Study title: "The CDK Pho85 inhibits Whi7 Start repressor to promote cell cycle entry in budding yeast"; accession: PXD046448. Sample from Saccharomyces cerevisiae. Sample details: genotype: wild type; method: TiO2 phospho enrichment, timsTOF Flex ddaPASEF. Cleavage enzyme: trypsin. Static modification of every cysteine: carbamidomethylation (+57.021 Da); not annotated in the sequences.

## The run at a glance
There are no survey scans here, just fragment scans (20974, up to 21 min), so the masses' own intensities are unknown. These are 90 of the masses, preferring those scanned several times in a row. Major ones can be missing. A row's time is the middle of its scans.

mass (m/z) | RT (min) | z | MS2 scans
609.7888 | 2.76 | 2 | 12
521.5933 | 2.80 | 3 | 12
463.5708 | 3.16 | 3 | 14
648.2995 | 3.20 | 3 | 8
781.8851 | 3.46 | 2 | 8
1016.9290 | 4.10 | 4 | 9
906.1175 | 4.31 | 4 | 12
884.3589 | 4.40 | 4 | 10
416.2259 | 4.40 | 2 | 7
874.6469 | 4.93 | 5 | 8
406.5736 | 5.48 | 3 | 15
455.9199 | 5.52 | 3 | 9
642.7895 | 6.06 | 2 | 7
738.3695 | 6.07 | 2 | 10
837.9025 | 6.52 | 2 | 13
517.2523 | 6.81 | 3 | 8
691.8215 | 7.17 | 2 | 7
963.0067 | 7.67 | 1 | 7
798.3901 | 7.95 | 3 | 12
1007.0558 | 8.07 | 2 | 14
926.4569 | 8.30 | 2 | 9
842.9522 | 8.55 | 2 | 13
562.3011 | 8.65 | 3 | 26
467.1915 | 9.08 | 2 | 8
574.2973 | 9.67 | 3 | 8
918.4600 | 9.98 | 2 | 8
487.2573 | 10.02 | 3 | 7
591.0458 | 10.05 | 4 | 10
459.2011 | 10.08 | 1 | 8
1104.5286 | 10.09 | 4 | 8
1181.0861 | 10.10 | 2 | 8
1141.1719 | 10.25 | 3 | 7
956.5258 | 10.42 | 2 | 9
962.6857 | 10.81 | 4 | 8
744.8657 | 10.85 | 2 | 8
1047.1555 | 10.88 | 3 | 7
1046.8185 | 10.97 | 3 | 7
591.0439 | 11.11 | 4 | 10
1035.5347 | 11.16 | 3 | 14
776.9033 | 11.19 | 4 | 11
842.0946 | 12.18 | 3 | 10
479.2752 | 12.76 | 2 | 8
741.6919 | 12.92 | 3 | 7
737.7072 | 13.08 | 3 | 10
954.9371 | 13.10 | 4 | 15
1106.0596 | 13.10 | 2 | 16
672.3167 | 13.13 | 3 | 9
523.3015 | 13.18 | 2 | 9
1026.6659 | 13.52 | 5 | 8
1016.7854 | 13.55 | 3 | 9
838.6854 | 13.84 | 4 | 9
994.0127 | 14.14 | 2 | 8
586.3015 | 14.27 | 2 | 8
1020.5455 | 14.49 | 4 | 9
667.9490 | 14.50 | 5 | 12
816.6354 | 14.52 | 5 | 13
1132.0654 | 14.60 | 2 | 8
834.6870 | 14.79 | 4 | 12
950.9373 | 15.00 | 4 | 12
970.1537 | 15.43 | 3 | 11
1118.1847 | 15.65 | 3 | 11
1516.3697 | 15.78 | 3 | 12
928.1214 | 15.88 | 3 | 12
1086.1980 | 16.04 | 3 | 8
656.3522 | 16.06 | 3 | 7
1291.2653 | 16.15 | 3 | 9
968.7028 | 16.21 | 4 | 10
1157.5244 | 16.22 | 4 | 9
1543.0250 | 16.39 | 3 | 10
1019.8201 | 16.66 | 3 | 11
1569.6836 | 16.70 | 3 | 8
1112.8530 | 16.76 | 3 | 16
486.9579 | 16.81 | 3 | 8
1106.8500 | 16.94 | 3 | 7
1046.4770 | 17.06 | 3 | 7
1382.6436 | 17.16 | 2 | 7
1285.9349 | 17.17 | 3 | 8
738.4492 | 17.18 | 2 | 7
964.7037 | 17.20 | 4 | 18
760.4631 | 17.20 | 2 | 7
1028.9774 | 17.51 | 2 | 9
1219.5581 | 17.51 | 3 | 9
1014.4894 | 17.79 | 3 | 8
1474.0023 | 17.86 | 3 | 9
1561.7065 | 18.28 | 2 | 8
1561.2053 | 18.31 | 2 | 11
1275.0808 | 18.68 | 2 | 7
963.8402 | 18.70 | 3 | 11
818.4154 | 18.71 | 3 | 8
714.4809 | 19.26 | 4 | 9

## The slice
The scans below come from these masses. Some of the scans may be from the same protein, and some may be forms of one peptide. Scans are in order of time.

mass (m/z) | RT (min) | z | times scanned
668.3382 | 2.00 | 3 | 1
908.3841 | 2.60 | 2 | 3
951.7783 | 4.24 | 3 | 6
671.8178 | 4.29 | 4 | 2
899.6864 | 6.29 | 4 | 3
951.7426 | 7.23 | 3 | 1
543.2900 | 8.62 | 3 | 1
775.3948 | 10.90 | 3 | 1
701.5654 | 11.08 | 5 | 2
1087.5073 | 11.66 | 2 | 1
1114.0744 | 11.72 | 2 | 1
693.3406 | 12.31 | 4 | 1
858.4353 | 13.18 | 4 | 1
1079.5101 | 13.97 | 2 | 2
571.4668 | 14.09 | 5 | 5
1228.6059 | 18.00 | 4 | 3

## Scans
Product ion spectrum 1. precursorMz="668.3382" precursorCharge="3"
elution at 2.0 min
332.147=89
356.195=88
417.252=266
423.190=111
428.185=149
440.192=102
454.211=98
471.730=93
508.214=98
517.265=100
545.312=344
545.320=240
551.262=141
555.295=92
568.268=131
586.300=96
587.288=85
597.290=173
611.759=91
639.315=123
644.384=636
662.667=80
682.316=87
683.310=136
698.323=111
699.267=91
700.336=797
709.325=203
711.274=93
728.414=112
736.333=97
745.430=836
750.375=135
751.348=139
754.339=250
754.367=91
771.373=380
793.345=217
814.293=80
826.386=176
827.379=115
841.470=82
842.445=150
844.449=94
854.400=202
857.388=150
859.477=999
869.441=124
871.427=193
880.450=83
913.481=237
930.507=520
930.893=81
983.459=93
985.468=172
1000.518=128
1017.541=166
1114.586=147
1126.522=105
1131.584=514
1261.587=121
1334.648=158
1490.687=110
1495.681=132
Possible sequences:
1. KGNNTANATNSANTVQKNR - 99%
Source protein: Suppressor protein STM1 (STM1, P39015)
Identified fragments:
332.147=89 [?]
356.195=88 [?]
417.252=266 [y3]
423.190=111 [?]
428.185=149 [?]
440.192=102 [?]
454.211=98 [?]
471.730=93 [?]
508.214=98 [?]
517.265=100 [?]
545.312=344 [y4]
545.320=240 [?]
551.262=141 [?]
555.295=92 [?]
568.268=131 [?]
586.300=96 [b6]
587.288=85 [?]
597.290=173 [?]
611.759=91 [?]
639.315=123 [?]
644.384=636 [y5]
662.667=80 [parent-NH3³⁺]
682.316=87 [?]
683.310=136 [b7-NH3]
698.323=111 [?]
699.267=91 [?]
700.336=797 [b7]
709.325=203 [?]
711.274=93 [?]
728.414=112 [?]
736.333=97 [?]
745.430=836 [y6]
750.375=135 [?]
751.348=139 [?]
754.339=250 [b8-NH3]
754.367=91 [?]
771.373=380 [b8]
793.345=217 [?]
814.293=80 [?]
826.386=176 [?]
827.379=115 [?]
841.470=82 [y7-H2O]
842.445=150 [y7-NH3]
844.449=94 [?]
854.400=202 [b9-H2O]
857.388=150 [?]
859.477=999 [y7]
869.441=124 [?]
871.427=193 [?]
880.450=83 [?]
913.481=237 [y8-NH3]
930.507=520 [y8]
930.893=81 [?]
983.459=93 [?]
985.468=172 [?]
1000.518=128 [y9-NH3]
1017.541=166 [y9]
1114.586=147 [?]
1126.522=105 [b12-H2O]
1131.584=514 [y10]
1261.587=121 [?]
1334.648=158 [?]
1490.687=110 [?]
1495.681=132 [?]

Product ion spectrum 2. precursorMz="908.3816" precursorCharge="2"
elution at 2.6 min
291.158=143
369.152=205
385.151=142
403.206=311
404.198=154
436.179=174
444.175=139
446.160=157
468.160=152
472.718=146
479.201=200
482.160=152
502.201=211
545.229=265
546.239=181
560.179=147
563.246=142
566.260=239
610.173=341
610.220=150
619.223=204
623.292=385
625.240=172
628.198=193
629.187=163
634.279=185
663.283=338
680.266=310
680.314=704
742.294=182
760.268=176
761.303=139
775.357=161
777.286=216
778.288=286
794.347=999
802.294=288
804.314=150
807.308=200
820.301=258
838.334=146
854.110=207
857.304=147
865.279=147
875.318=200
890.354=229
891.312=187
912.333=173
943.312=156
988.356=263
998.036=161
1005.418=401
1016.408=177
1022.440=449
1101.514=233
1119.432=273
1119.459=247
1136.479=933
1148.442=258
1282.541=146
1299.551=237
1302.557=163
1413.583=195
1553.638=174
Possible sequences:
1. NNSSNYNNNNGGYNGGR - 99%
Source protein: ATP-dependent RNA helicase DED1 (DED1, P06634)
Identified fragments:
291.158=143 [?]
369.152=205 [?]
385.151=142 [b4-H2O]
403.206=311 [y4]
404.198=154 [?]
436.179=174 [?]
444.175=139 [?]
446.160=157 [?]
468.160=152 [?]
472.718=146 [?]
479.201=200 [?]
482.160=152 [?]
502.201=211 [?]
545.229=265 [?]
546.239=181 [?]
560.179=147 [?]
563.246=142 [?]
566.260=239 [y5]
610.173=341 [?]
610.220=150 [?]
619.223=204 [?]
623.292=385 [y6]
625.240=172 [?]
628.198=193 [?]
629.187=163 [?]
634.279=185 [?]
663.283=338 [y7-NH3]
680.266=310 [b6]
680.314=704 [y7]
742.294=182 [y14-NH3²⁺]
760.268=176 [?]
761.303=139 [?]
775.357=161 [?]
777.286=216 [b7-NH3]
778.288=286 [?]
794.347=999 [y8]
802.294=288 [?]
804.314=150 [?]
807.308=200 [?]
820.301=258 [?]
838.334=146 [?]
854.110=207 [?]
857.304=147 [?]
865.279=147 [?]
875.318=200 [?]
890.354=229 [b8-H2O]
891.312=187 [b8-NH3]
912.333=173 [?]
943.312=156 [?]
988.356=263 [?]
998.036=161 [?]
1005.418=401 [y10-NH3]
1016.408=177 [?]
1022.440=449 [y10]
1101.514=233 [?]
1119.432=273 [?]
1119.459=247 [y11-NH3]
1136.479=933 [y11]
1148.442=258 [?]
1282.541=146 [y12-NH3]
1299.551=237 [y12]
1302.557=163 [?]
1413.583=195 [y13]
1553.638=174 [?]

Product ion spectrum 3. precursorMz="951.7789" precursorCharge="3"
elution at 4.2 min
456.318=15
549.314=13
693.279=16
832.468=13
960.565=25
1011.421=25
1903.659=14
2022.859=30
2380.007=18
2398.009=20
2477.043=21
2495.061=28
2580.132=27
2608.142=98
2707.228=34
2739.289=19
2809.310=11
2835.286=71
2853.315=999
Possible sequences:
1. DEYERHNSYTCEATHKTSTSPIVK - 90%
Identified fragments:
456.318=15 [y4]
549.314=13 [y10²⁺]
693.279=16 [b5]
832.468=13 [y8]
960.565=25 [y9]
1011.421=25 [b16²⁺]
1903.659=14 [?]
2022.859=30 [?]
2380.007=18 [b20-H2O]
2398.009=20 [b20]
2477.043=21 [b21-H2O]
2495.061=28 [b21]
2580.132=27 [a22]
2608.142=98 [b22]
2707.228=34 [b23]
2739.289=19 [?]
2809.310=11 [?]
2835.286=71 [?]
2853.315=999 [parent]

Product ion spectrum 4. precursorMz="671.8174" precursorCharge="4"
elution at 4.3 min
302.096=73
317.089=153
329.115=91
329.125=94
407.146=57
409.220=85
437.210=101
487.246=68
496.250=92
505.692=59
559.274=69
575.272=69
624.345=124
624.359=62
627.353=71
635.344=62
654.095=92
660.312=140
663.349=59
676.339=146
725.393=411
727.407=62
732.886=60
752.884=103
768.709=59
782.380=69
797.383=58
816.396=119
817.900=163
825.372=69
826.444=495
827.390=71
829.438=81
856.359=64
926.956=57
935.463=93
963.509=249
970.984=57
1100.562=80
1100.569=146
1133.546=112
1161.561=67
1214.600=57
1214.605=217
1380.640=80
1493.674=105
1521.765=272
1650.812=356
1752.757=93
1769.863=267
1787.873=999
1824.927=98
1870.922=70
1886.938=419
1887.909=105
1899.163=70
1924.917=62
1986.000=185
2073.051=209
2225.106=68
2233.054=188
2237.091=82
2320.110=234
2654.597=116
Possible sequences:
1. NSYSCSVVHEGLHNHHTTKSFSR - 99%
Identified fragments:
302.096=73 [?]
317.089=153 [?]
329.115=91 [?]
329.125=94 [?]
407.146=57 [?]
409.220=85 [y3]
437.210=101 [?]
487.246=68 [?]
496.250=92 [y4]
505.692=59 [?]
559.274=69 [?]
575.272=69 [?]
624.345=124 [y5]
624.359=62 [?]
627.353=71 [?]
635.344=62 [?]
654.095=92 [?]
660.312=140 [?]
663.349=59 [?]
676.339=146 [y11²⁺]
725.393=411 [y6]
727.407=62 [?]
732.886=60 [y12²⁺]
752.884=103 [y13-NH3²⁺]
768.709=59 [?]
782.380=69 [?]
797.383=58 [?]
816.396=119 [?]
817.900=163 [?]
825.372=69 [?]
826.444=495 [y7]
827.390=71 [?]
829.438=81 [?]
856.359=64 [?]
926.956=57 [?]
935.463=93 [y16-NH3²⁺]
963.509=249 [y8]
970.984=57 [?]
1100.562=80 [y9]
1100.569=146 [?]
1133.546=112 [?]
1161.561=67 [?]
1214.600=57 [y10]
1214.605=217 [?]
1380.640=80 [?]
1493.674=105 [?]
1521.765=272 [y13]
1650.812=356 [y14]
1752.757=93 [?]
1769.863=267 [y15-H2O]
1787.873=999 [y15]
1824.927=98 [?]
1870.922=70 [?]
1886.938=419 [y16]
1887.909=105 [?]
1899.163=70 [?]
1924.917=62 [?]
1986.000=185 [y17]
2073.051=209 [y18]
2225.106=68 [?]
2233.054=188 [y19]
2237.091=82 [?]
2320.110=234 [y20]
2654.597=116 [?]

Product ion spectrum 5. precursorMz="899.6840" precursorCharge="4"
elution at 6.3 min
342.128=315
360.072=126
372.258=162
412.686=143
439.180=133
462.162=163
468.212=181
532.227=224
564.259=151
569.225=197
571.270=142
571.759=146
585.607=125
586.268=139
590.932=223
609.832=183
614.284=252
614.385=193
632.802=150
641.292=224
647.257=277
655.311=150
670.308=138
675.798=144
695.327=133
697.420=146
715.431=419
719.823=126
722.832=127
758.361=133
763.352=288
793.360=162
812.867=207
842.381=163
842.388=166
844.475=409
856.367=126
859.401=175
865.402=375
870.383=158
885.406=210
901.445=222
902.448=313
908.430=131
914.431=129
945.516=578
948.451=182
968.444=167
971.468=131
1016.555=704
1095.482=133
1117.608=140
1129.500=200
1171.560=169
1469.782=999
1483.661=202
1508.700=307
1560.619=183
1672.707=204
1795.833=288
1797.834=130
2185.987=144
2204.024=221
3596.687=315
Possible sequences:
1. ETEPENNNTSKINDTGSATTATTTTATETEIKPK - 60%
Source protein: General transcriptional corepressor TUP1 (TUP1, P16649), if the peptide is right
Identified fragments:
342.128=315 [b3-H2O]
360.072=126 [?]
372.258=162 [y3]
412.686=143 [?]
439.180=133 [b4-H2O]
462.162=163 [?]
468.212=181 [?]
532.227=224 [?]
564.259=151 [?]
569.225=197 [int PENNN]
571.270=142 [?]
571.759=146 [?]
585.607=125 [?]
586.268=139 [?]
590.932=223 [?]
609.832=183 [y11²⁺]
614.284=252 [?]
614.385=193 [y5]
632.802=150 [?]
641.292=224 [?]
647.257=277 [?]
655.311=150 [?]
670.308=138 [b12-H2O²⁺]
675.798=144 [?]
695.327=133 [?]
697.420=146 [y6-H2O]
715.431=419 [y6]
719.823=126 [?]
722.832=127 [?]
758.361=133 [?]
763.352=288 [?]
793.360=162 [?]
812.867=207 [?]
842.381=163 [?]
842.388=166 [?]
844.475=409 [y7]
856.367=126 [?]
859.401=175 [?]
865.402=375 [?]
870.383=158 [?]
885.406=210 [?]
901.445=222 [?]
902.448=313 [?]
908.430=131 [?]
914.431=129 [?]
945.516=578 [y8]
948.451=182 [?]
968.444=167 [?]
971.468=131 [?]
1016.555=704 [y9]
1095.482=133 [?]
1117.608=140 [y10]
1129.500=200 [?]
1171.560=169 [?]
1469.782=999 [?]
1483.661=202 [?]
1508.700=307 [?]
1560.619=183 [?]
1672.707=204 [?]
1795.833=288 [?]
1797.834=130 [?]
2185.987=144 [?]
2204.024=221 [?]
3596.687=315 [?]

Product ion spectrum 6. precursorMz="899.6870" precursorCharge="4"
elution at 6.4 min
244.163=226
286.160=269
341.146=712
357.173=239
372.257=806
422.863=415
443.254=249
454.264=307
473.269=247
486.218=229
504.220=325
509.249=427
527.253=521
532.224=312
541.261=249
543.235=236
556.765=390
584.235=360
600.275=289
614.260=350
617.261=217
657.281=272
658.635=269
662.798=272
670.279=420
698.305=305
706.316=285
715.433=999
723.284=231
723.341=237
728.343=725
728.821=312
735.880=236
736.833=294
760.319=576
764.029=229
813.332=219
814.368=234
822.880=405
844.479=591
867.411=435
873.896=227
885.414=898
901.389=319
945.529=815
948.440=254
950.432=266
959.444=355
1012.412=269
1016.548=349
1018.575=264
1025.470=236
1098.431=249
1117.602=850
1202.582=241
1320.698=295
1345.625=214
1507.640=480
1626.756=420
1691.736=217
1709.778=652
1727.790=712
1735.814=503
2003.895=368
Possible sequences:
1. ETEPENNNTSKINDTGSATTATTTTATETEIKPK - 60%
Source protein: General transcriptional corepressor TUP1 (TUP1, P16649), if the peptide is right
Identified fragments:
244.163=226 [y2]
286.160=269 [?]
341.146=712 [int PEN]
357.173=239 [?]
372.257=806 [y3]
422.863=415 [?]
443.254=249 [?]
454.264=307 [?]
473.269=247 [y8²⁺]
486.218=229 [?]
504.220=325 [?]
509.249=427 [?]
527.253=521 [?]
532.224=312 [?]
541.261=249 [?]
543.235=236 [?]
556.765=390 [?]
584.235=360 [?]
600.275=289 [?]
614.260=350 [b11-NH3²⁺]
617.261=217 [?]
657.281=272 [?]
658.635=269 [?]
662.798=272 [?]
670.279=420 [int PENNNT]
698.305=305 [?]
706.316=285 [?]
715.433=999 [y6]
723.284=231 [?]
723.341=237 [?]
728.343=725 [?]
728.821=312 [?]
735.880=236 [?]
736.833=294 [?]
760.319=576 [?]
764.029=229 [?]
813.332=219 [?]
814.368=234 [?]
822.880=405 [?]
844.479=591 [y7]
867.411=435 [?]
873.896=227 [?]
885.414=898 [?]
901.389=319 [?]
945.529=815 [y8]
948.440=254 [?]
950.432=266 [?]
959.444=355 [?]
1012.412=269 [?]
1016.548=349 [y9]
1018.575=264 [?]
1025.470=236 [?]
1098.431=249 [b10-H2O]
1117.602=850 [y10]
1202.582=241 [?]
1320.698=295 [?]
1345.625=214 [?]
1507.640=480 [?]
1626.756=420 [?]
1691.736=217 [?]
1709.778=652 [?]
1727.790=712 [?]
1735.814=503 [?]
2003.895=368 [b19]

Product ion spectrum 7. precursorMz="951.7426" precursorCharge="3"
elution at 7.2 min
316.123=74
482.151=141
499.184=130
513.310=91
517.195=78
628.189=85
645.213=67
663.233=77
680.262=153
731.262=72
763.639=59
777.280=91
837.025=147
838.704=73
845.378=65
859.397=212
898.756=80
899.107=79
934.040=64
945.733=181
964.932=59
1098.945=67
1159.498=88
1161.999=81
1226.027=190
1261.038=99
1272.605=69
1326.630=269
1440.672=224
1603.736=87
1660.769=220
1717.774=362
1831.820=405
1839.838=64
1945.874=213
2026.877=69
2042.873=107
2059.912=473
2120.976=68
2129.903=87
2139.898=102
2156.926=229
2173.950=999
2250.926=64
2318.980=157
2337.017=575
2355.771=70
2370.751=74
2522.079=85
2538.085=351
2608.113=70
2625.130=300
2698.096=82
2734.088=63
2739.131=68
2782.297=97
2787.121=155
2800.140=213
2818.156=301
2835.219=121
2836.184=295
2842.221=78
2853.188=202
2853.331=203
Relative to scan 2, the neutral mass is about 1037.46 Da heavier. Recurring here: that scan's b6. Shifted by that mass: scan 2's y4 to 1440.672 (y14 here), y5 to 1603.736 (y15 here), y6 to 1660.769 (y16 here), y7 to 1717.774 (y17 here), y8 to 1831.820 (y18 here).
Possible sequences:
1. NNSSNYNNNNGGYNGGR[Methyl]GGGSFFSNNR - 70%
2. NNSSNYNNNNGGYNGGRGGGSFFSNNR[Methyl] - 5%
Source protein: ATP-dependent RNA helicase DED1 (DED1, P06634), if the peptide is right
Identified fragments, taking the likeliest candidate:
316.123=74 [b3]
482.151=141 [?]
499.184=130 [b5-H2O]
513.310=91 [?]
517.195=78 [b5]
628.189=85 [?]
645.213=67 [?]
663.233=77 [b6-NH3]
680.262=153 [b6]
731.262=72 [?]
763.639=59 [?]
777.280=91 [b7-NH3]
837.025=147 [?]
838.704=73 [?]
845.378=65 [?]
859.397=212 [y17²⁺]
898.756=80 [?]
899.107=79 [?]
934.040=64 [?]
945.733=181 [parent-H2O³⁺]
964.932=59 [y19-NH3²⁺]
1098.945=67 [?]
1159.498=88 [?]
1161.999=81 [?]
1226.027=190 [b24²⁺]
1261.038=99 [y24-NH3²⁺]
1272.605=69 [?]
1326.630=269 [y13]
1440.672=224 [y14]
1603.736=87 [y15]
1660.769=220 [y16]
1717.774=362 [y17]
1831.820=405 [y18]
1839.838=64 [?]
1945.874=213 [y19]
2026.877=69 [?]
2042.873=107 [y20-NH3]
2059.912=473 [y20]
2120.976=68 [?]
2129.903=87 [?]
2139.898=102 [?]
2156.926=229 [y21-NH3]
2173.950=999 [y21]
2250.926=64 [?]
2318.980=157 [y22-H2O]
2337.017=575 [y22]
2355.771=70 [?]
2370.751=74 [?]
2522.079=85 [?]
2538.085=351 [y24]
2608.113=70 [y25-NH3]
2625.130=300 [y25]
2698.096=82 [?]
2734.088=63 [?]
2739.131=68 [y26]
2782.297=97 [?]
2787.121=155 [?]
2800.140=213 [?]
2818.156=301 [?]
2835.219=121 [?]
2836.184=295 [?]
2842.221=78 [?]
2853.188=202 [parent]
2853.331=203 [?]

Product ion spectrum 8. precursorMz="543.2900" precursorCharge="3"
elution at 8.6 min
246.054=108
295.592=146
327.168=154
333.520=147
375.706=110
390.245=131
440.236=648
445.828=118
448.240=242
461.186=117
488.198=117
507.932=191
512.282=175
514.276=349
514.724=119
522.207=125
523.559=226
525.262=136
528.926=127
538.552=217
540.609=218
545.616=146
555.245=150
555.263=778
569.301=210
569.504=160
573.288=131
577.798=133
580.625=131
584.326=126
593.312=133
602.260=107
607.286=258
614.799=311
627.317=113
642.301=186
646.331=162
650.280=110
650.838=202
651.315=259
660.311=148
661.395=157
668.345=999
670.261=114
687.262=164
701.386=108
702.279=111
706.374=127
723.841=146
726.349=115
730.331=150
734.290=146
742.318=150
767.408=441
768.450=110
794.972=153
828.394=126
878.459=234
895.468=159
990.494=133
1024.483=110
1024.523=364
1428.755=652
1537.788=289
Possible sequences:
1. AQKYLEQVLDHQR - 99%
Source protein: Large ribosomal subunit protein uL22A (RPL17A, P05740)
Identified fragments:
246.054=108 [?]
295.592=146 [?]
327.168=154 [?]
333.520=147 [?]
375.706=110 [?]
390.245=131 [?]
440.236=648 [y3]
445.828=118 [?]
448.240=242 [y7²⁺]
461.186=117 [?]
488.198=117 [?]
507.932=191 [?]
512.282=175 [?]
514.276=349 [?]
514.724=119 [?]
522.207=125 [?]
523.559=226 [?]
525.262=136 [?]
528.926=127 [?]
538.552=217 [?]
540.609=218 [?]
545.616=146 [?]
555.245=150 [?]
555.263=778 [y4]
569.301=210 [y9²⁺]
569.504=160 [?]
573.288=131 [?]
577.798=133 [?]
580.625=131 [?]
584.326=126 [?]
593.312=133 [?]
602.260=107 [?]
607.286=258 [?]
614.799=311 [?]
627.317=113 [?]
642.301=186 [?]
646.331=162 [?]
650.280=110 [?]
650.838=202 [y10²⁺]
651.315=259 [y5-NH3]
660.311=148 [?]
661.395=157 [?]
668.345=999 [y5]
670.261=114 [?]
687.262=164 [?]
701.386=108 [?]
702.279=111 [?]
706.374=127 [y11-NH3²⁺]
723.841=146 [?]
726.349=115 [?]
730.331=150 [?]
734.290=146 [?]
742.318=150 [?]
767.408=441 [y6]
768.450=110 [?]
794.972=153 [?]
828.394=126 [?]
878.459=234 [y7-NH3]
895.468=159 [y7]
990.494=133 [?]
1024.483=110 [?]
1024.523=364 [y8]
1428.755=652 [y11]
1537.788=289 [?]

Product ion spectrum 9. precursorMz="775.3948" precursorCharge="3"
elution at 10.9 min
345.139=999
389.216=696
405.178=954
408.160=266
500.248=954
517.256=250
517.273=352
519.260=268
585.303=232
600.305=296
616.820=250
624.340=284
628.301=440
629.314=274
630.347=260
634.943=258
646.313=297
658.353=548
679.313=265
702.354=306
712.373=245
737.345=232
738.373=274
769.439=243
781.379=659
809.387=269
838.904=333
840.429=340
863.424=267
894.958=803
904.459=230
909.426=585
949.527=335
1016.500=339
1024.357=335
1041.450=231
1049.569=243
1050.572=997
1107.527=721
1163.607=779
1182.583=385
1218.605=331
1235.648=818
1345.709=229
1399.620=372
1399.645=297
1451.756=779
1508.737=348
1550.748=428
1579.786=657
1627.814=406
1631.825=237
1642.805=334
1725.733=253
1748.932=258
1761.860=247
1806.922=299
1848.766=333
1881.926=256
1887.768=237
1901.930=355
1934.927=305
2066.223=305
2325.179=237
Possible sequences:
1. QEFLQVSQEANTYRLQNQK - 99%
Source protein: General transcriptional corepressor TUP1 (TUP1, P16649)
Identified fragments:
345.139=999 [int SQE]
389.216=696 [y3]
405.178=954 [b3]
408.160=266 [?]
500.248=954 [b4-H2O]
517.256=250 [?]
517.273=352 [y4]
519.260=268 [?]
585.303=232 [?]
600.305=296 [?]
616.820=250 [?]
624.340=284 [?]
628.301=440 [b5-H2O]
629.314=274 [?]
630.347=260 [y5]
634.943=258 [?]
646.313=297 [b5]
658.353=548 [?]
679.313=265 [?]
702.354=306 [?]
712.373=245 [?]
737.345=232 [?]
738.373=274 [y12-NH3²⁺]
769.439=243 [y6-NH3]
781.379=659 [y13-H2O²⁺]
809.387=269 [?]
838.904=333 [b14-H2O²⁺]
840.429=340 [?]
863.424=267 [?]
894.958=803 [y15-H2O²⁺]
904.459=230 [b15²⁺]
909.426=585 [?]
949.527=335 [y7]
1016.500=339 [b17-H2O²⁺]
1024.357=335 [?]
1041.450=231 [?]
1049.569=243 [?]
1050.572=997 [y8]
1107.527=721 [?]
1163.607=779 [?]
1182.583=385 [?]
1218.605=331 [y10-NH3]
1235.648=818 [y10]
1345.709=229 [?]
1399.620=372 [?]
1399.645=297 [?]
1451.756=779 [?]
1508.737=348 [?]
1550.748=428 [?]
1579.786=657 [y13]
1627.814=406 [?]
1631.825=237 [?]
1642.805=334 [?]
1725.733=253 [?]
1748.932=258 [?]
1761.860=247 [?]
1806.922=299 [y15]
1848.766=333 [?]
1881.926=256 [?]
1887.768=237 [?]
1901.930=355 [?]
1934.927=305 [?]
2066.223=305 [?]
2325.179=237 [?]

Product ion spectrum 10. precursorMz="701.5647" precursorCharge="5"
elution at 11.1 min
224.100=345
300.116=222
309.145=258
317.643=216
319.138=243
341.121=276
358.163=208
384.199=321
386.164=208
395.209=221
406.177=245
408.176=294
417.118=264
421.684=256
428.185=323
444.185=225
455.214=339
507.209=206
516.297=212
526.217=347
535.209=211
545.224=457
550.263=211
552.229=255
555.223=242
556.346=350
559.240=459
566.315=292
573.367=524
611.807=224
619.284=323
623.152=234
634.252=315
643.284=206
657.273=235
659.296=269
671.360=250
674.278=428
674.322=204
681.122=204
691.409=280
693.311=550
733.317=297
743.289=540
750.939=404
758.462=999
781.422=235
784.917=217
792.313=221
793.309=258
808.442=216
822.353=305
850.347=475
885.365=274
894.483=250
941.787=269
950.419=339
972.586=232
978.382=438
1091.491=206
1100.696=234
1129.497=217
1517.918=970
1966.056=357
Possible sequences:
1. SVEMHHEQLEQGVPGDNVGFNVKNVSVK[Dimethyl]EIR - 35%
Source protein: Elongation factor 1-alpha (TEF1, P02994), if the peptide is right
Identified fragments:
224.100=345 [?]
300.116=222 [?]
309.145=258 [?]
317.643=216 [?]
319.138=243 [?]
341.121=276 [?]
358.163=208 [?]
384.199=321 [?]
386.164=208 [?]
395.209=221 [?]
406.177=245 [?]
408.176=294 [?]
417.118=264 [?]
421.684=256 [?]
428.185=323 [?]
444.185=225 [?]
455.214=339 [?]
507.209=206 [?]
516.297=212 [?]
526.217=347 [?]
535.209=211 [?]
545.224=457 [?]
550.263=211 [?]
552.229=255 [?]
555.223=242 [?]
556.346=350 [y4-NH3]
559.240=459 [?]
566.315=292 [?]
573.367=524 [y4]
611.807=224 [?]
619.284=323 [?]
623.152=234 [?]
634.252=315 [?]
643.284=206 [?]
657.273=235 [?]
659.296=269 [?]
671.360=250 [?]
674.278=428 [?]
674.322=204 [?]
681.122=204 [?]
691.409=280 [?]
693.311=550 [?]
733.317=297 [?]
743.289=540 [?]
750.939=404 [y13-NH3²⁺]
758.462=999 [?]
781.422=235 [?]
784.917=217 [?]
792.313=221 [?]
793.309=258 [?]
808.442=216 [?]
822.353=305 [a7]
850.347=475 [b7]
885.365=274 [?]
894.483=250 [?]
941.787=269 [?]
950.419=339 [?]
972.586=232 [y8]
978.382=438 [?]
1091.491=206 [b9]
1100.696=234 [y9]
1129.497=217 [?]
1517.918=970 [?]
1966.056=357 [?]

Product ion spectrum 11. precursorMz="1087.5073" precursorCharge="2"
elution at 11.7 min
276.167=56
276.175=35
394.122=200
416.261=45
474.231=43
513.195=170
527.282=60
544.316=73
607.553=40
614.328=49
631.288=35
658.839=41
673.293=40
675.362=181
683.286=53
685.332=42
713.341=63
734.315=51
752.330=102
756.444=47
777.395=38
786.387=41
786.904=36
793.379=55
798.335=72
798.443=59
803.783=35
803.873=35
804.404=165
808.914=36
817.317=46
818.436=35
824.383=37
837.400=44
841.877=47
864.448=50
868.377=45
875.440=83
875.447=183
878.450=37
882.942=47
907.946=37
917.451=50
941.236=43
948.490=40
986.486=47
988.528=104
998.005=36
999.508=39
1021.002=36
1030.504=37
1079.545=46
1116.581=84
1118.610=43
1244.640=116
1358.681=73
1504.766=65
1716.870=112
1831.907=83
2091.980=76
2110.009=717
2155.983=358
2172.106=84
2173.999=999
Possible sequences:
1. DYDFKM[Oxidation]NQQLAEMQQIR - 99%
Source protein: General transcriptional corepressor TUP1 (TUP1, P16649)
Identified fragments:
276.167=56 [?]
276.175=35 [?]
394.122=200 [b3]
416.261=45 [y3]
474.231=43 [?]
513.195=170 [?]
527.282=60 [?]
544.316=73 [y4]
607.553=40 [?]
614.328=49 [?]
631.288=35 [?]
658.839=41 [?]
673.293=40 [?]
675.362=181 [y5]
683.286=53 [?]
685.332=42 [?]
713.341=63 [?]
734.315=51 [?]
752.330=102 [?]
756.444=47 [?]
777.395=38 [?]
786.387=41 [y6-H2O]
786.904=36 [?]
793.379=55 [?]
798.335=72 [?]
798.443=59 [?]
803.783=35 [?]
803.873=35 [?]
804.404=165 [y6]
808.914=36 [?]
817.317=46 [?]
818.436=35 [?]
824.383=37 [?]
837.400=44 [?]
841.877=47 [?]
864.448=50 [?]
868.377=45 [?]
875.440=83 [y7]
875.447=183 [?]
878.450=37 [?]
882.942=47 [?]
907.946=37 [?]
917.451=50 [?]
941.236=43 [?]
948.490=40 [?]
986.486=47 [?]
988.528=104 [y8]
998.005=36 [?]
999.508=39 [?]
1021.002=36 [?]
1030.504=37 [?]
1079.545=46 [?]
1116.581=84 [y9]
1118.610=43 [?]
1244.640=116 [y10]
1358.681=73 [y11]
1504.766=65 [?]
1716.870=112 [?]
1831.907=83 [y15-CH4SO]
2091.980=76 [?]
2110.009=717 [?]
2155.983=358 [?]
2172.106=84 [?]
2173.999=999 [parent]

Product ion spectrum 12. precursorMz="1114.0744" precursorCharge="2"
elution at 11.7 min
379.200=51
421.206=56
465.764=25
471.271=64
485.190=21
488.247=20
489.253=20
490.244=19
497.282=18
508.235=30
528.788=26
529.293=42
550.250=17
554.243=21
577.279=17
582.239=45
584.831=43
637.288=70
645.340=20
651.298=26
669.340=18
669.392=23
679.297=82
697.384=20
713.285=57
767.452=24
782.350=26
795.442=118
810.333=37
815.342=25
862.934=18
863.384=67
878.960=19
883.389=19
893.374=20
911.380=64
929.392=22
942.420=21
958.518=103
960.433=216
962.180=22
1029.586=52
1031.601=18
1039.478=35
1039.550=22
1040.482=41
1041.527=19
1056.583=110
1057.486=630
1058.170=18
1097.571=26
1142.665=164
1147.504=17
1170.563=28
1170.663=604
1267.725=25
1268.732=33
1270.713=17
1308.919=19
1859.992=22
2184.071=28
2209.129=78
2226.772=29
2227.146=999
Possible sequences:
1. GSVRAPQVYVLPPPEEEMTK - 99%
Identified fragments:
379.200=51 [y3]
421.206=56 [int PPPE]
465.764=25 [?]
471.271=64 [b5]
485.190=21 [int PEEE]
488.247=20 [int PQVY]
489.253=20 [?]
490.244=19 [?]
497.282=18 [?]
508.235=30 [y4]
528.788=26 [?]
529.293=42 [b10²⁺]
550.250=17 [int PPPEE]
554.243=21 [?]
577.279=17 [y10-NH3²⁺]
582.239=45 [int PPEEE]
584.831=43 [?]
637.288=70 [y5]
645.340=20 [?]
651.298=26 [?]
669.340=18 [?]
669.392=23 [?]
679.297=82 [int PPPEEE]
697.384=20 [?]
713.285=57 [int PPEEEM]
767.452=24 [a8]
782.350=26 [?]
795.442=118 [b8]
810.333=37 [?]
815.342=25 [?]
862.934=18 [?]
863.384=67 [y7]
878.960=19 [y15²⁺]
883.389=19 [?]
893.374=20 [?]
911.380=64 [?]
929.392=22 [?]
942.420=21 [y8-H2O]
958.518=103 [b9]
960.433=216 [y8]
962.180=22 [?]
1029.586=52 [?]
1031.601=18 [?]
1039.478=35 [y9-H2O]
1039.550=22 [b10-H2O]
1040.482=41 [y9-H2O M+1]
1041.527=19 [?]
1056.583=110 [?]
1057.486=630 [y9]
1058.170=18 [?]
1097.571=26 [?]
1142.665=164 [a11]
1147.504=17 [?]
1170.563=28 [y10]
1170.663=604 [b11]
1267.725=25 [b12]
1268.732=33 [b12 M+1]
1270.713=17 [?]
1308.919=19 [?]
1859.992=22 [?]
2184.071=28 [?]
2209.129=78 [?]
2226.772=29 [?]
2227.146=999 [parent]

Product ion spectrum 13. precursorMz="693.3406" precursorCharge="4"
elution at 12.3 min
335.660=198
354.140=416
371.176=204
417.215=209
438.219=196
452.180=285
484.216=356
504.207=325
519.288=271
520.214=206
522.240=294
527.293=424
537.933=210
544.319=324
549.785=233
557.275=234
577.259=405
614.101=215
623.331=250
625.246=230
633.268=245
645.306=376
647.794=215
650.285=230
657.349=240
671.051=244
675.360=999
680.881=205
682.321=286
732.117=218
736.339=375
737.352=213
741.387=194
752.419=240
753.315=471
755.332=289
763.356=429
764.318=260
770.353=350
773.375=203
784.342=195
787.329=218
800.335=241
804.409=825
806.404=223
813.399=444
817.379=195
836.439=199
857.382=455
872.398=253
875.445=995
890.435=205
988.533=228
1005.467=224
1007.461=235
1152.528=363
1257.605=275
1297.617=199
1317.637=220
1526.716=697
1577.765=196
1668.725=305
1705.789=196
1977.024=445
Possible sequences:
1. LQNQKDYDFKMNQQLAEMQQIR selected as M+1 - 70%
2. LQNQKDYDFKMNQQ[Deamidated]LAEMQQIR - 10%
3. LQNQKDYDFKMNQ[Deamidated]QLAEMQQIR - 10%
Source protein: General transcriptional corepressor TUP1 (TUP1, P16649)
Identified fragments, taking the likeliest candidate:
335.660=198 [?]
354.140=416 [?]
371.176=204 [?]
417.215=209 [?]
438.219=196 [y7²⁺]
452.180=285 [?]
484.216=356 [?]
504.207=325 [?]
519.288=271 [?]
520.214=206 [?]
522.240=294 [int DFKM]
527.293=424 [y4-NH3]
537.933=210 [?]
544.319=324 [y4]
549.785=233 [y9-H2O²⁺]
557.275=234 [?]
577.259=405 [?]
614.101=215 [?]
623.331=250 [?]
625.246=230 [?]
633.268=245 [?]
645.306=376 [?]
647.794=215 [?]
650.285=230 [?]
657.349=240 [?]
671.051=244 [?]
675.360=999 [y5]
680.881=205 [?]
682.321=286 [?]
732.117=218 [?]
736.339=375 [?]
737.352=213 [?]
741.387=194 [?]
752.419=240 [?]
753.315=471 [?]
755.332=289 [?]
763.356=429 [b12²⁺]
764.318=260 [?]
770.353=350 [?]
773.375=203 [?]
784.342=195 [?]
787.329=218 [?]
800.335=241 [?]
804.409=825 [y6]
806.404=223 [?]
813.399=444 [?]
817.379=195 [?]
836.439=199 [?]
857.382=455 [?]
872.398=253 [?]
875.445=995 [y7]
890.435=205 [b7]
988.533=228 [y8]
1005.467=224 [b8]
1007.461=235 [?]
1152.528=363 [b9]
1257.605=275 [?]
1297.617=199 [?]
1317.637=220 [?]
1526.716=697 [?]
1577.765=196 [?]
1668.725=305 [?]
1705.789=196 [?]
1977.024=445 [?]

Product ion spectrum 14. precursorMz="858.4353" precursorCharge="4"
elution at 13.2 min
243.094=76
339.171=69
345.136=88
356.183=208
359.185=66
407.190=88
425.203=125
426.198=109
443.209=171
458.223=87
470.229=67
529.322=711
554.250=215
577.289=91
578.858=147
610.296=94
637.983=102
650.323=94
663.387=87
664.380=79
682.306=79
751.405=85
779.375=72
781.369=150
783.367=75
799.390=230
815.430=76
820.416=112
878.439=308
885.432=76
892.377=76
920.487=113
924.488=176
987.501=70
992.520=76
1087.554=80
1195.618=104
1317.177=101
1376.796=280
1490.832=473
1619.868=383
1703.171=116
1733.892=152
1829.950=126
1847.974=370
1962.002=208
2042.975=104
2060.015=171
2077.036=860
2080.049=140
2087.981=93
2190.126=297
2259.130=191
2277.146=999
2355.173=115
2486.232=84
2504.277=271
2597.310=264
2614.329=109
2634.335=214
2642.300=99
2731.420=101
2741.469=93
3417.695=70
Possible sequences:
1. [Acetyl]-AELSEQVQNLSINDNNENGYVPPHLRGKPR - 99%
Source protein: ATP-dependent RNA helicase DED1 (DED1, P06634)
Identified fragments:
243.094=76 [b2]
339.171=69 [?]
345.136=88 [?]
356.183=208 [b3]
359.185=66 [?]
407.190=88 [?]
425.203=125 [b4-H2O]
426.198=109 [?]
443.209=171 [b4]
458.223=87 [int LSEQ]
470.229=67 [?]
529.322=711 [y9²⁺]
554.250=215 [b5-H2O]
577.289=91 [?]
578.858=147 [y10²⁺]
610.296=94 [?]
637.983=102 [?]
650.323=94 [?]
663.387=87 [?]
664.380=79 [?]
682.306=79 [b6-H2O]
751.405=85 [?]
779.375=72 [?]
781.369=150 [b7-H2O]
783.367=75 [?]
799.390=230 [b7]
815.430=76 [?]
820.416=112 [?]
878.439=308 [?]
885.432=76 [?]
892.377=76 [?]
920.487=113 [?]
924.488=176 [y16²⁺]
987.501=70 [?]
992.520=76 [?]
1087.554=80 [?]
1195.618=104 [y21²⁺]
1317.177=101 [?]
1376.796=280 [y12]
1490.832=473 [y13]
1619.868=383 [y14]
1703.171=116 [?]
1733.892=152 [y15]
1829.950=126 [y16-H2O]
1847.974=370 [y16]
1962.002=208 [?]
2042.975=104 [?]
2060.015=171 [y18-NH3]
2077.036=860 [y18]
2080.049=140 [?]
2087.981=93 [?]
2190.126=297 [y19]
2259.130=191 [y20-H2O]
2277.146=999 [y20]
2355.173=115 [?]
2486.232=84 [y22-H2O]
2504.277=271 [y22]
2597.310=264 [?]
2614.329=109 [y23-H2O]
2634.335=214 [?]
2642.300=99 [?]
2731.420=101 [y24]
2741.469=93 [?]
3417.695=70 [?]

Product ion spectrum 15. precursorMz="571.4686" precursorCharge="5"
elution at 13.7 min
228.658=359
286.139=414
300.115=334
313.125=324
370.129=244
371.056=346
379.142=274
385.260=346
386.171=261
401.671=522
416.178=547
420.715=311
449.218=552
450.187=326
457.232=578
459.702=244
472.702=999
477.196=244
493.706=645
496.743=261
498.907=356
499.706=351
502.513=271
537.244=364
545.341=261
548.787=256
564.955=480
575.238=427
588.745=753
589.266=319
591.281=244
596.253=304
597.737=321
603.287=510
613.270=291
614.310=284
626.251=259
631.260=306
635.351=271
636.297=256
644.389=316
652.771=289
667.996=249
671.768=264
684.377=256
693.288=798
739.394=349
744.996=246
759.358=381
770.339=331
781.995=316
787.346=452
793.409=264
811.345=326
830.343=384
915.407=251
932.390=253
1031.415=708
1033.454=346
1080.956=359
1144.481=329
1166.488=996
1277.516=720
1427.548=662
Possible sequences:
1. DEYERHNSYTCEATHKTSTSPIVK - 90%
Identified fragments:
228.658=359 [?]
286.139=414 [int TSP]
300.115=334 [?]
313.125=324 [?]
370.129=244 [?]
371.056=346 [?]
379.142=274 [?]
385.260=346 [?]
386.171=261 [?]
401.671=522 [?]
416.178=547 [?]
420.715=311 [?]
449.218=552 [?]
450.187=326 [?]
457.232=578 [?]
459.702=244 [?]
472.702=999 [b7²⁺]
477.196=244 [?]
493.706=645 [?]
496.743=261 [?]
498.907=356 [?]
499.706=351 [?]
502.513=271 [?]
537.244=364 [?]
545.341=261 [?]
548.787=256 [?]
564.955=480 [?]
575.238=427 [?]
588.745=753 [b9-H2O²⁺]
589.266=319 [?]
591.281=244 [?]
596.253=304 [?]
597.737=321 [b9²⁺]
603.287=510 [?]
613.270=291 [?]
614.310=284 [?]
626.251=259 [?]
631.260=306 [?]
635.351=271 [y12²⁺]
636.297=256 [?]
644.389=316 [y6]
652.771=289 [?]
667.996=249 [?]
671.768=264 [?]
684.377=256 [?]
693.288=798 [b5]
739.394=349 [?]
744.996=246 [?]
759.358=381 [?]
770.339=331 [?]
781.995=316 [?]
787.346=452 [?]
793.409=264 [?]
811.345=326 [?]
830.343=384 [b6]
915.407=251 [?]
932.390=253 [?]
1031.415=708 [b8]
1033.454=346 [?]
1080.956=359 [?]
1144.481=329 [?]
1166.488=996 [?]
1277.516=720 [b10-H2O]
1427.548=662 [?]

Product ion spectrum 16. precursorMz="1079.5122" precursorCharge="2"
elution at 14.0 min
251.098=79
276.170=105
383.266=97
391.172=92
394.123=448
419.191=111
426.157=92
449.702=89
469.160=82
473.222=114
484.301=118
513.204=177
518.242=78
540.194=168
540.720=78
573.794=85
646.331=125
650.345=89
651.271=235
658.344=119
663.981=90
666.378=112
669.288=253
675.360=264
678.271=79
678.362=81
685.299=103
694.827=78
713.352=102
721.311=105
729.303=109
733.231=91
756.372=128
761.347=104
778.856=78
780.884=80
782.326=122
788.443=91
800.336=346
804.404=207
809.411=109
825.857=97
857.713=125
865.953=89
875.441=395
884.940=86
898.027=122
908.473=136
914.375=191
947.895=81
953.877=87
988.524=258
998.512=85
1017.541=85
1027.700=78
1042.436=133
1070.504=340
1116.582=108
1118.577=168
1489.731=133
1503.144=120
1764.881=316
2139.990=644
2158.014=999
Against scan 11, this peptide measures about 15.99 Da lighter. Recurring here: that scan's b3, y5, y6, y7, y8 and y9.
Possible sequences:
1. DYDFKMNQQLAEMQQIR - 99%
Source protein: General transcriptional corepressor TUP1 (TUP1, P16649)
Identified fragments:
251.098=79 [a2]
276.170=105 [int FK]
383.266=97 [?]
391.172=92 [?]
394.123=448 [b3]
419.191=111 [?]
426.157=92 [?]
449.702=89 [?]
469.160=82 [?]
473.222=114 [?]
484.301=118 [?]
513.204=177 [b8-NH3²⁺]
518.242=78 [?]
540.194=168 [?]
540.720=78 [?]
573.794=85 [?]
646.331=125 [?]
650.345=89 [?]
651.271=235 [b5-H2O]
658.344=119 [y5-NH3]
663.981=90 [?]
666.378=112 [?]
669.288=253 [b5]
675.360=264 [y5]
678.271=79 [?]
678.362=81 [?]
685.299=103 [?]
694.827=78 [?]
713.352=102 [?]
721.311=105 [?]
729.303=109 [?]
733.231=91 [?]
756.372=128 [?]
761.347=104 [?]
778.856=78 [?]
780.884=80 [?]
782.326=122 [b6-H2O]
788.443=91 [?]
800.336=346 [b6]
804.404=207 [y6]
809.411=109 [y13²⁺]
825.857=97 [?]
857.713=125 [?]
865.953=89 [?]
875.441=395 [y7]
884.940=86 [?]
898.027=122 [?]
908.473=136 [?]
914.375=191 [b7]
947.895=81 [?]
953.877=87 [?]
988.524=258 [y8]
998.512=85 [?]
1017.541=85 [?]
1027.700=78 [?]
1042.436=133 [b8]
1070.504=340 [parent-H2O²⁺]
1116.582=108 [y9]
1118.577=168 [?]
1489.731=133 [y12]
1503.144=120 [?]
1764.881=316 [y14]
2139.990=644 [?]
2158.014=999 [parent]

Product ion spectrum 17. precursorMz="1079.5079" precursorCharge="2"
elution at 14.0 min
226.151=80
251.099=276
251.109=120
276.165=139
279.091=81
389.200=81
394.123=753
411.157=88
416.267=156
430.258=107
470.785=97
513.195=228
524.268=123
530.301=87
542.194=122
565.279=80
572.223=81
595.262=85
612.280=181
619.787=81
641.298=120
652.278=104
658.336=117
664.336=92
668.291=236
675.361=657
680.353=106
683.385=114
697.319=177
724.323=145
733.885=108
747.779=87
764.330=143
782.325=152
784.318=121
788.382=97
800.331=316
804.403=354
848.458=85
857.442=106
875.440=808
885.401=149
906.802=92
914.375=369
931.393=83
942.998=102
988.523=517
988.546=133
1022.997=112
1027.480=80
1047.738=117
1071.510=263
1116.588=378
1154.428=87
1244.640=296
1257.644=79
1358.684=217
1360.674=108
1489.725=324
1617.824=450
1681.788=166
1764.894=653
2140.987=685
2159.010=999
The same precursor as scan 16 and at about the same time. Shared peaks include scan 16's b7, y5, y6, y7, y8, y9, y12 and y14.
Possible sequences:
1. DYDFKMNQQLAEMQQIR - 99%
Source protein: General transcriptional corepressor TUP1 (TUP1, P16649)
Identified fragments:
226.151=80 [?]
251.099=276 [a2]
251.109=120 [?]
276.165=139 [?]
279.091=81 [?]
389.200=81 [?]
394.123=753 [b3]
411.157=88 [?]
416.267=156 [y3]
430.258=107 [?]
470.785=97 [?]
513.195=228 [?]
524.268=123 [?]
530.301=87 [?]
542.194=122 [?]
565.279=80 [?]
572.223=81 [?]
595.262=85 [?]
612.280=181 [?]
619.787=81 [?]
641.298=120 [?]
652.278=104 [?]
658.336=117 [y5-NH3]
664.336=92 [?]
668.291=236 [?]
675.361=657 [y5]
680.353=106 [?]
683.385=114 [?]
697.319=177 [?]
724.323=145 [?]
733.885=108 [?]
747.779=87 [?]
764.330=143 [?]
782.325=152 [b6-H2O]
784.318=121 [?]
788.382=97 [?]
800.331=316 [b6]
804.403=354 [y6]
848.458=85 [?]
857.442=106 [y7-H2O]
875.440=808 [y7]
885.401=149 [?]
906.802=92 [?]
914.375=369 [b7]
931.393=83 [?]
942.998=102 [?]
988.523=517 [y8]
988.546=133 [?]
1022.997=112 [?]
1027.480=80 [?]
1047.738=117 [?]
1071.510=263 [?]
1116.588=378 [y9]
1154.428=87 [?]
1244.640=296 [y10]
1257.644=79 [?]
1358.684=217 [y11]
1360.674=108 [?]
1489.725=324 [y12]
1617.824=450 [y13]
1681.788=166 [?]
1764.894=653 [y14]
2140.987=685 [?]
2159.010=999 [?]

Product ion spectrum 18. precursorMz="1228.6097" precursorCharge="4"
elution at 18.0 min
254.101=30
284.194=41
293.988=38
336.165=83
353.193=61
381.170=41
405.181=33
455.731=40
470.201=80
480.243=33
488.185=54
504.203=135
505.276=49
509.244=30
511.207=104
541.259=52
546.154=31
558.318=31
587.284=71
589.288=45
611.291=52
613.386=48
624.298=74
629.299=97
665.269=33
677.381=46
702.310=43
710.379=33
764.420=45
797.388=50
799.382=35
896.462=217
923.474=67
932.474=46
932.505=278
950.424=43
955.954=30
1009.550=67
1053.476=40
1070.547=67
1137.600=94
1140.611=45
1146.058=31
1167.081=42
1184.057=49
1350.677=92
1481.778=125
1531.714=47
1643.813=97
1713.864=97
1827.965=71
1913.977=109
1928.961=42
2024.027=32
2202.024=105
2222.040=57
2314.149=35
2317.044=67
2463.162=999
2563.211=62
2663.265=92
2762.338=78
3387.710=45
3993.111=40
Possible sequences: unassigned

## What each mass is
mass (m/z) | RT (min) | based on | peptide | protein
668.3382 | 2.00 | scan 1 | KGNNTANATNSANTVQKNR | STM1
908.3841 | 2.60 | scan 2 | NNSSNYNNNNGGYNGGR | DED1
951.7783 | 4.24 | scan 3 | DEYERHNSYTCEATHKTSTSPIVK | -
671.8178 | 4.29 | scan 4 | NSYSCSVVHEGLHNHHTTKSFSR | -
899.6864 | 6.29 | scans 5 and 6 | ETEPENNNTSKINDTGSATTATTTTATETEIKPK (uncertain) | TUP1, if the peptide is right
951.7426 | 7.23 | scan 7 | NNSSNYNNNNGGYNGGR[Methyl]GGGSFFSNNR (uncertain) | DED1, if the peptide is right
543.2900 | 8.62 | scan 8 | AQKYLEQVLDHQR | RPL17A
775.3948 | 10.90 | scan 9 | QEFLQVSQEANTYRLQNQK | TUP1
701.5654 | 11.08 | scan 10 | SVEMHHEQLEQGVPGDNVGFNVKNVSVK[Dimethyl]EIR (only a guess) | TEF1, if the peptide is right
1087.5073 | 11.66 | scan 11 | DYDFKM[Oxidation]NQQLAEMQQIR | TUP1
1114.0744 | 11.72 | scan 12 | GSVRAPQVYVLPPPEEEMTK | -
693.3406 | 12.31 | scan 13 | LQNQKDYDFKMNQQLAEMQQIR selected as M+1 (uncertain) | TUP1
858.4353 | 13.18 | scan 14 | [Acetyl]-AELSEQVQNLSINDNNENGYVPPHLRGKPR | DED1
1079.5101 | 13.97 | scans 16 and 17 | DYDFKMNQQLAEMQQIR | TUP1
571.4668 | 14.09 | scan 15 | DEYERHNSYTCEATHKTSTSPIVK | -
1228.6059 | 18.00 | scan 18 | unknown | -

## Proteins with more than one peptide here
- Scans 2 and 14: 2 peptides of ATP-dependent RNA helicase DED1 (DED1, P06634). These scans cover residues 2-31 and 35-51 of its 604 residues. Scan 7 may belong here too.
- Scans 9, 11, 13, 16 and 17: 3 peptides of General transcriptional corepressor TUP1 (TUP1, P16649). These scans cover residues 21-56 of its 713 residues. Scans 5 and 6 may belong here too.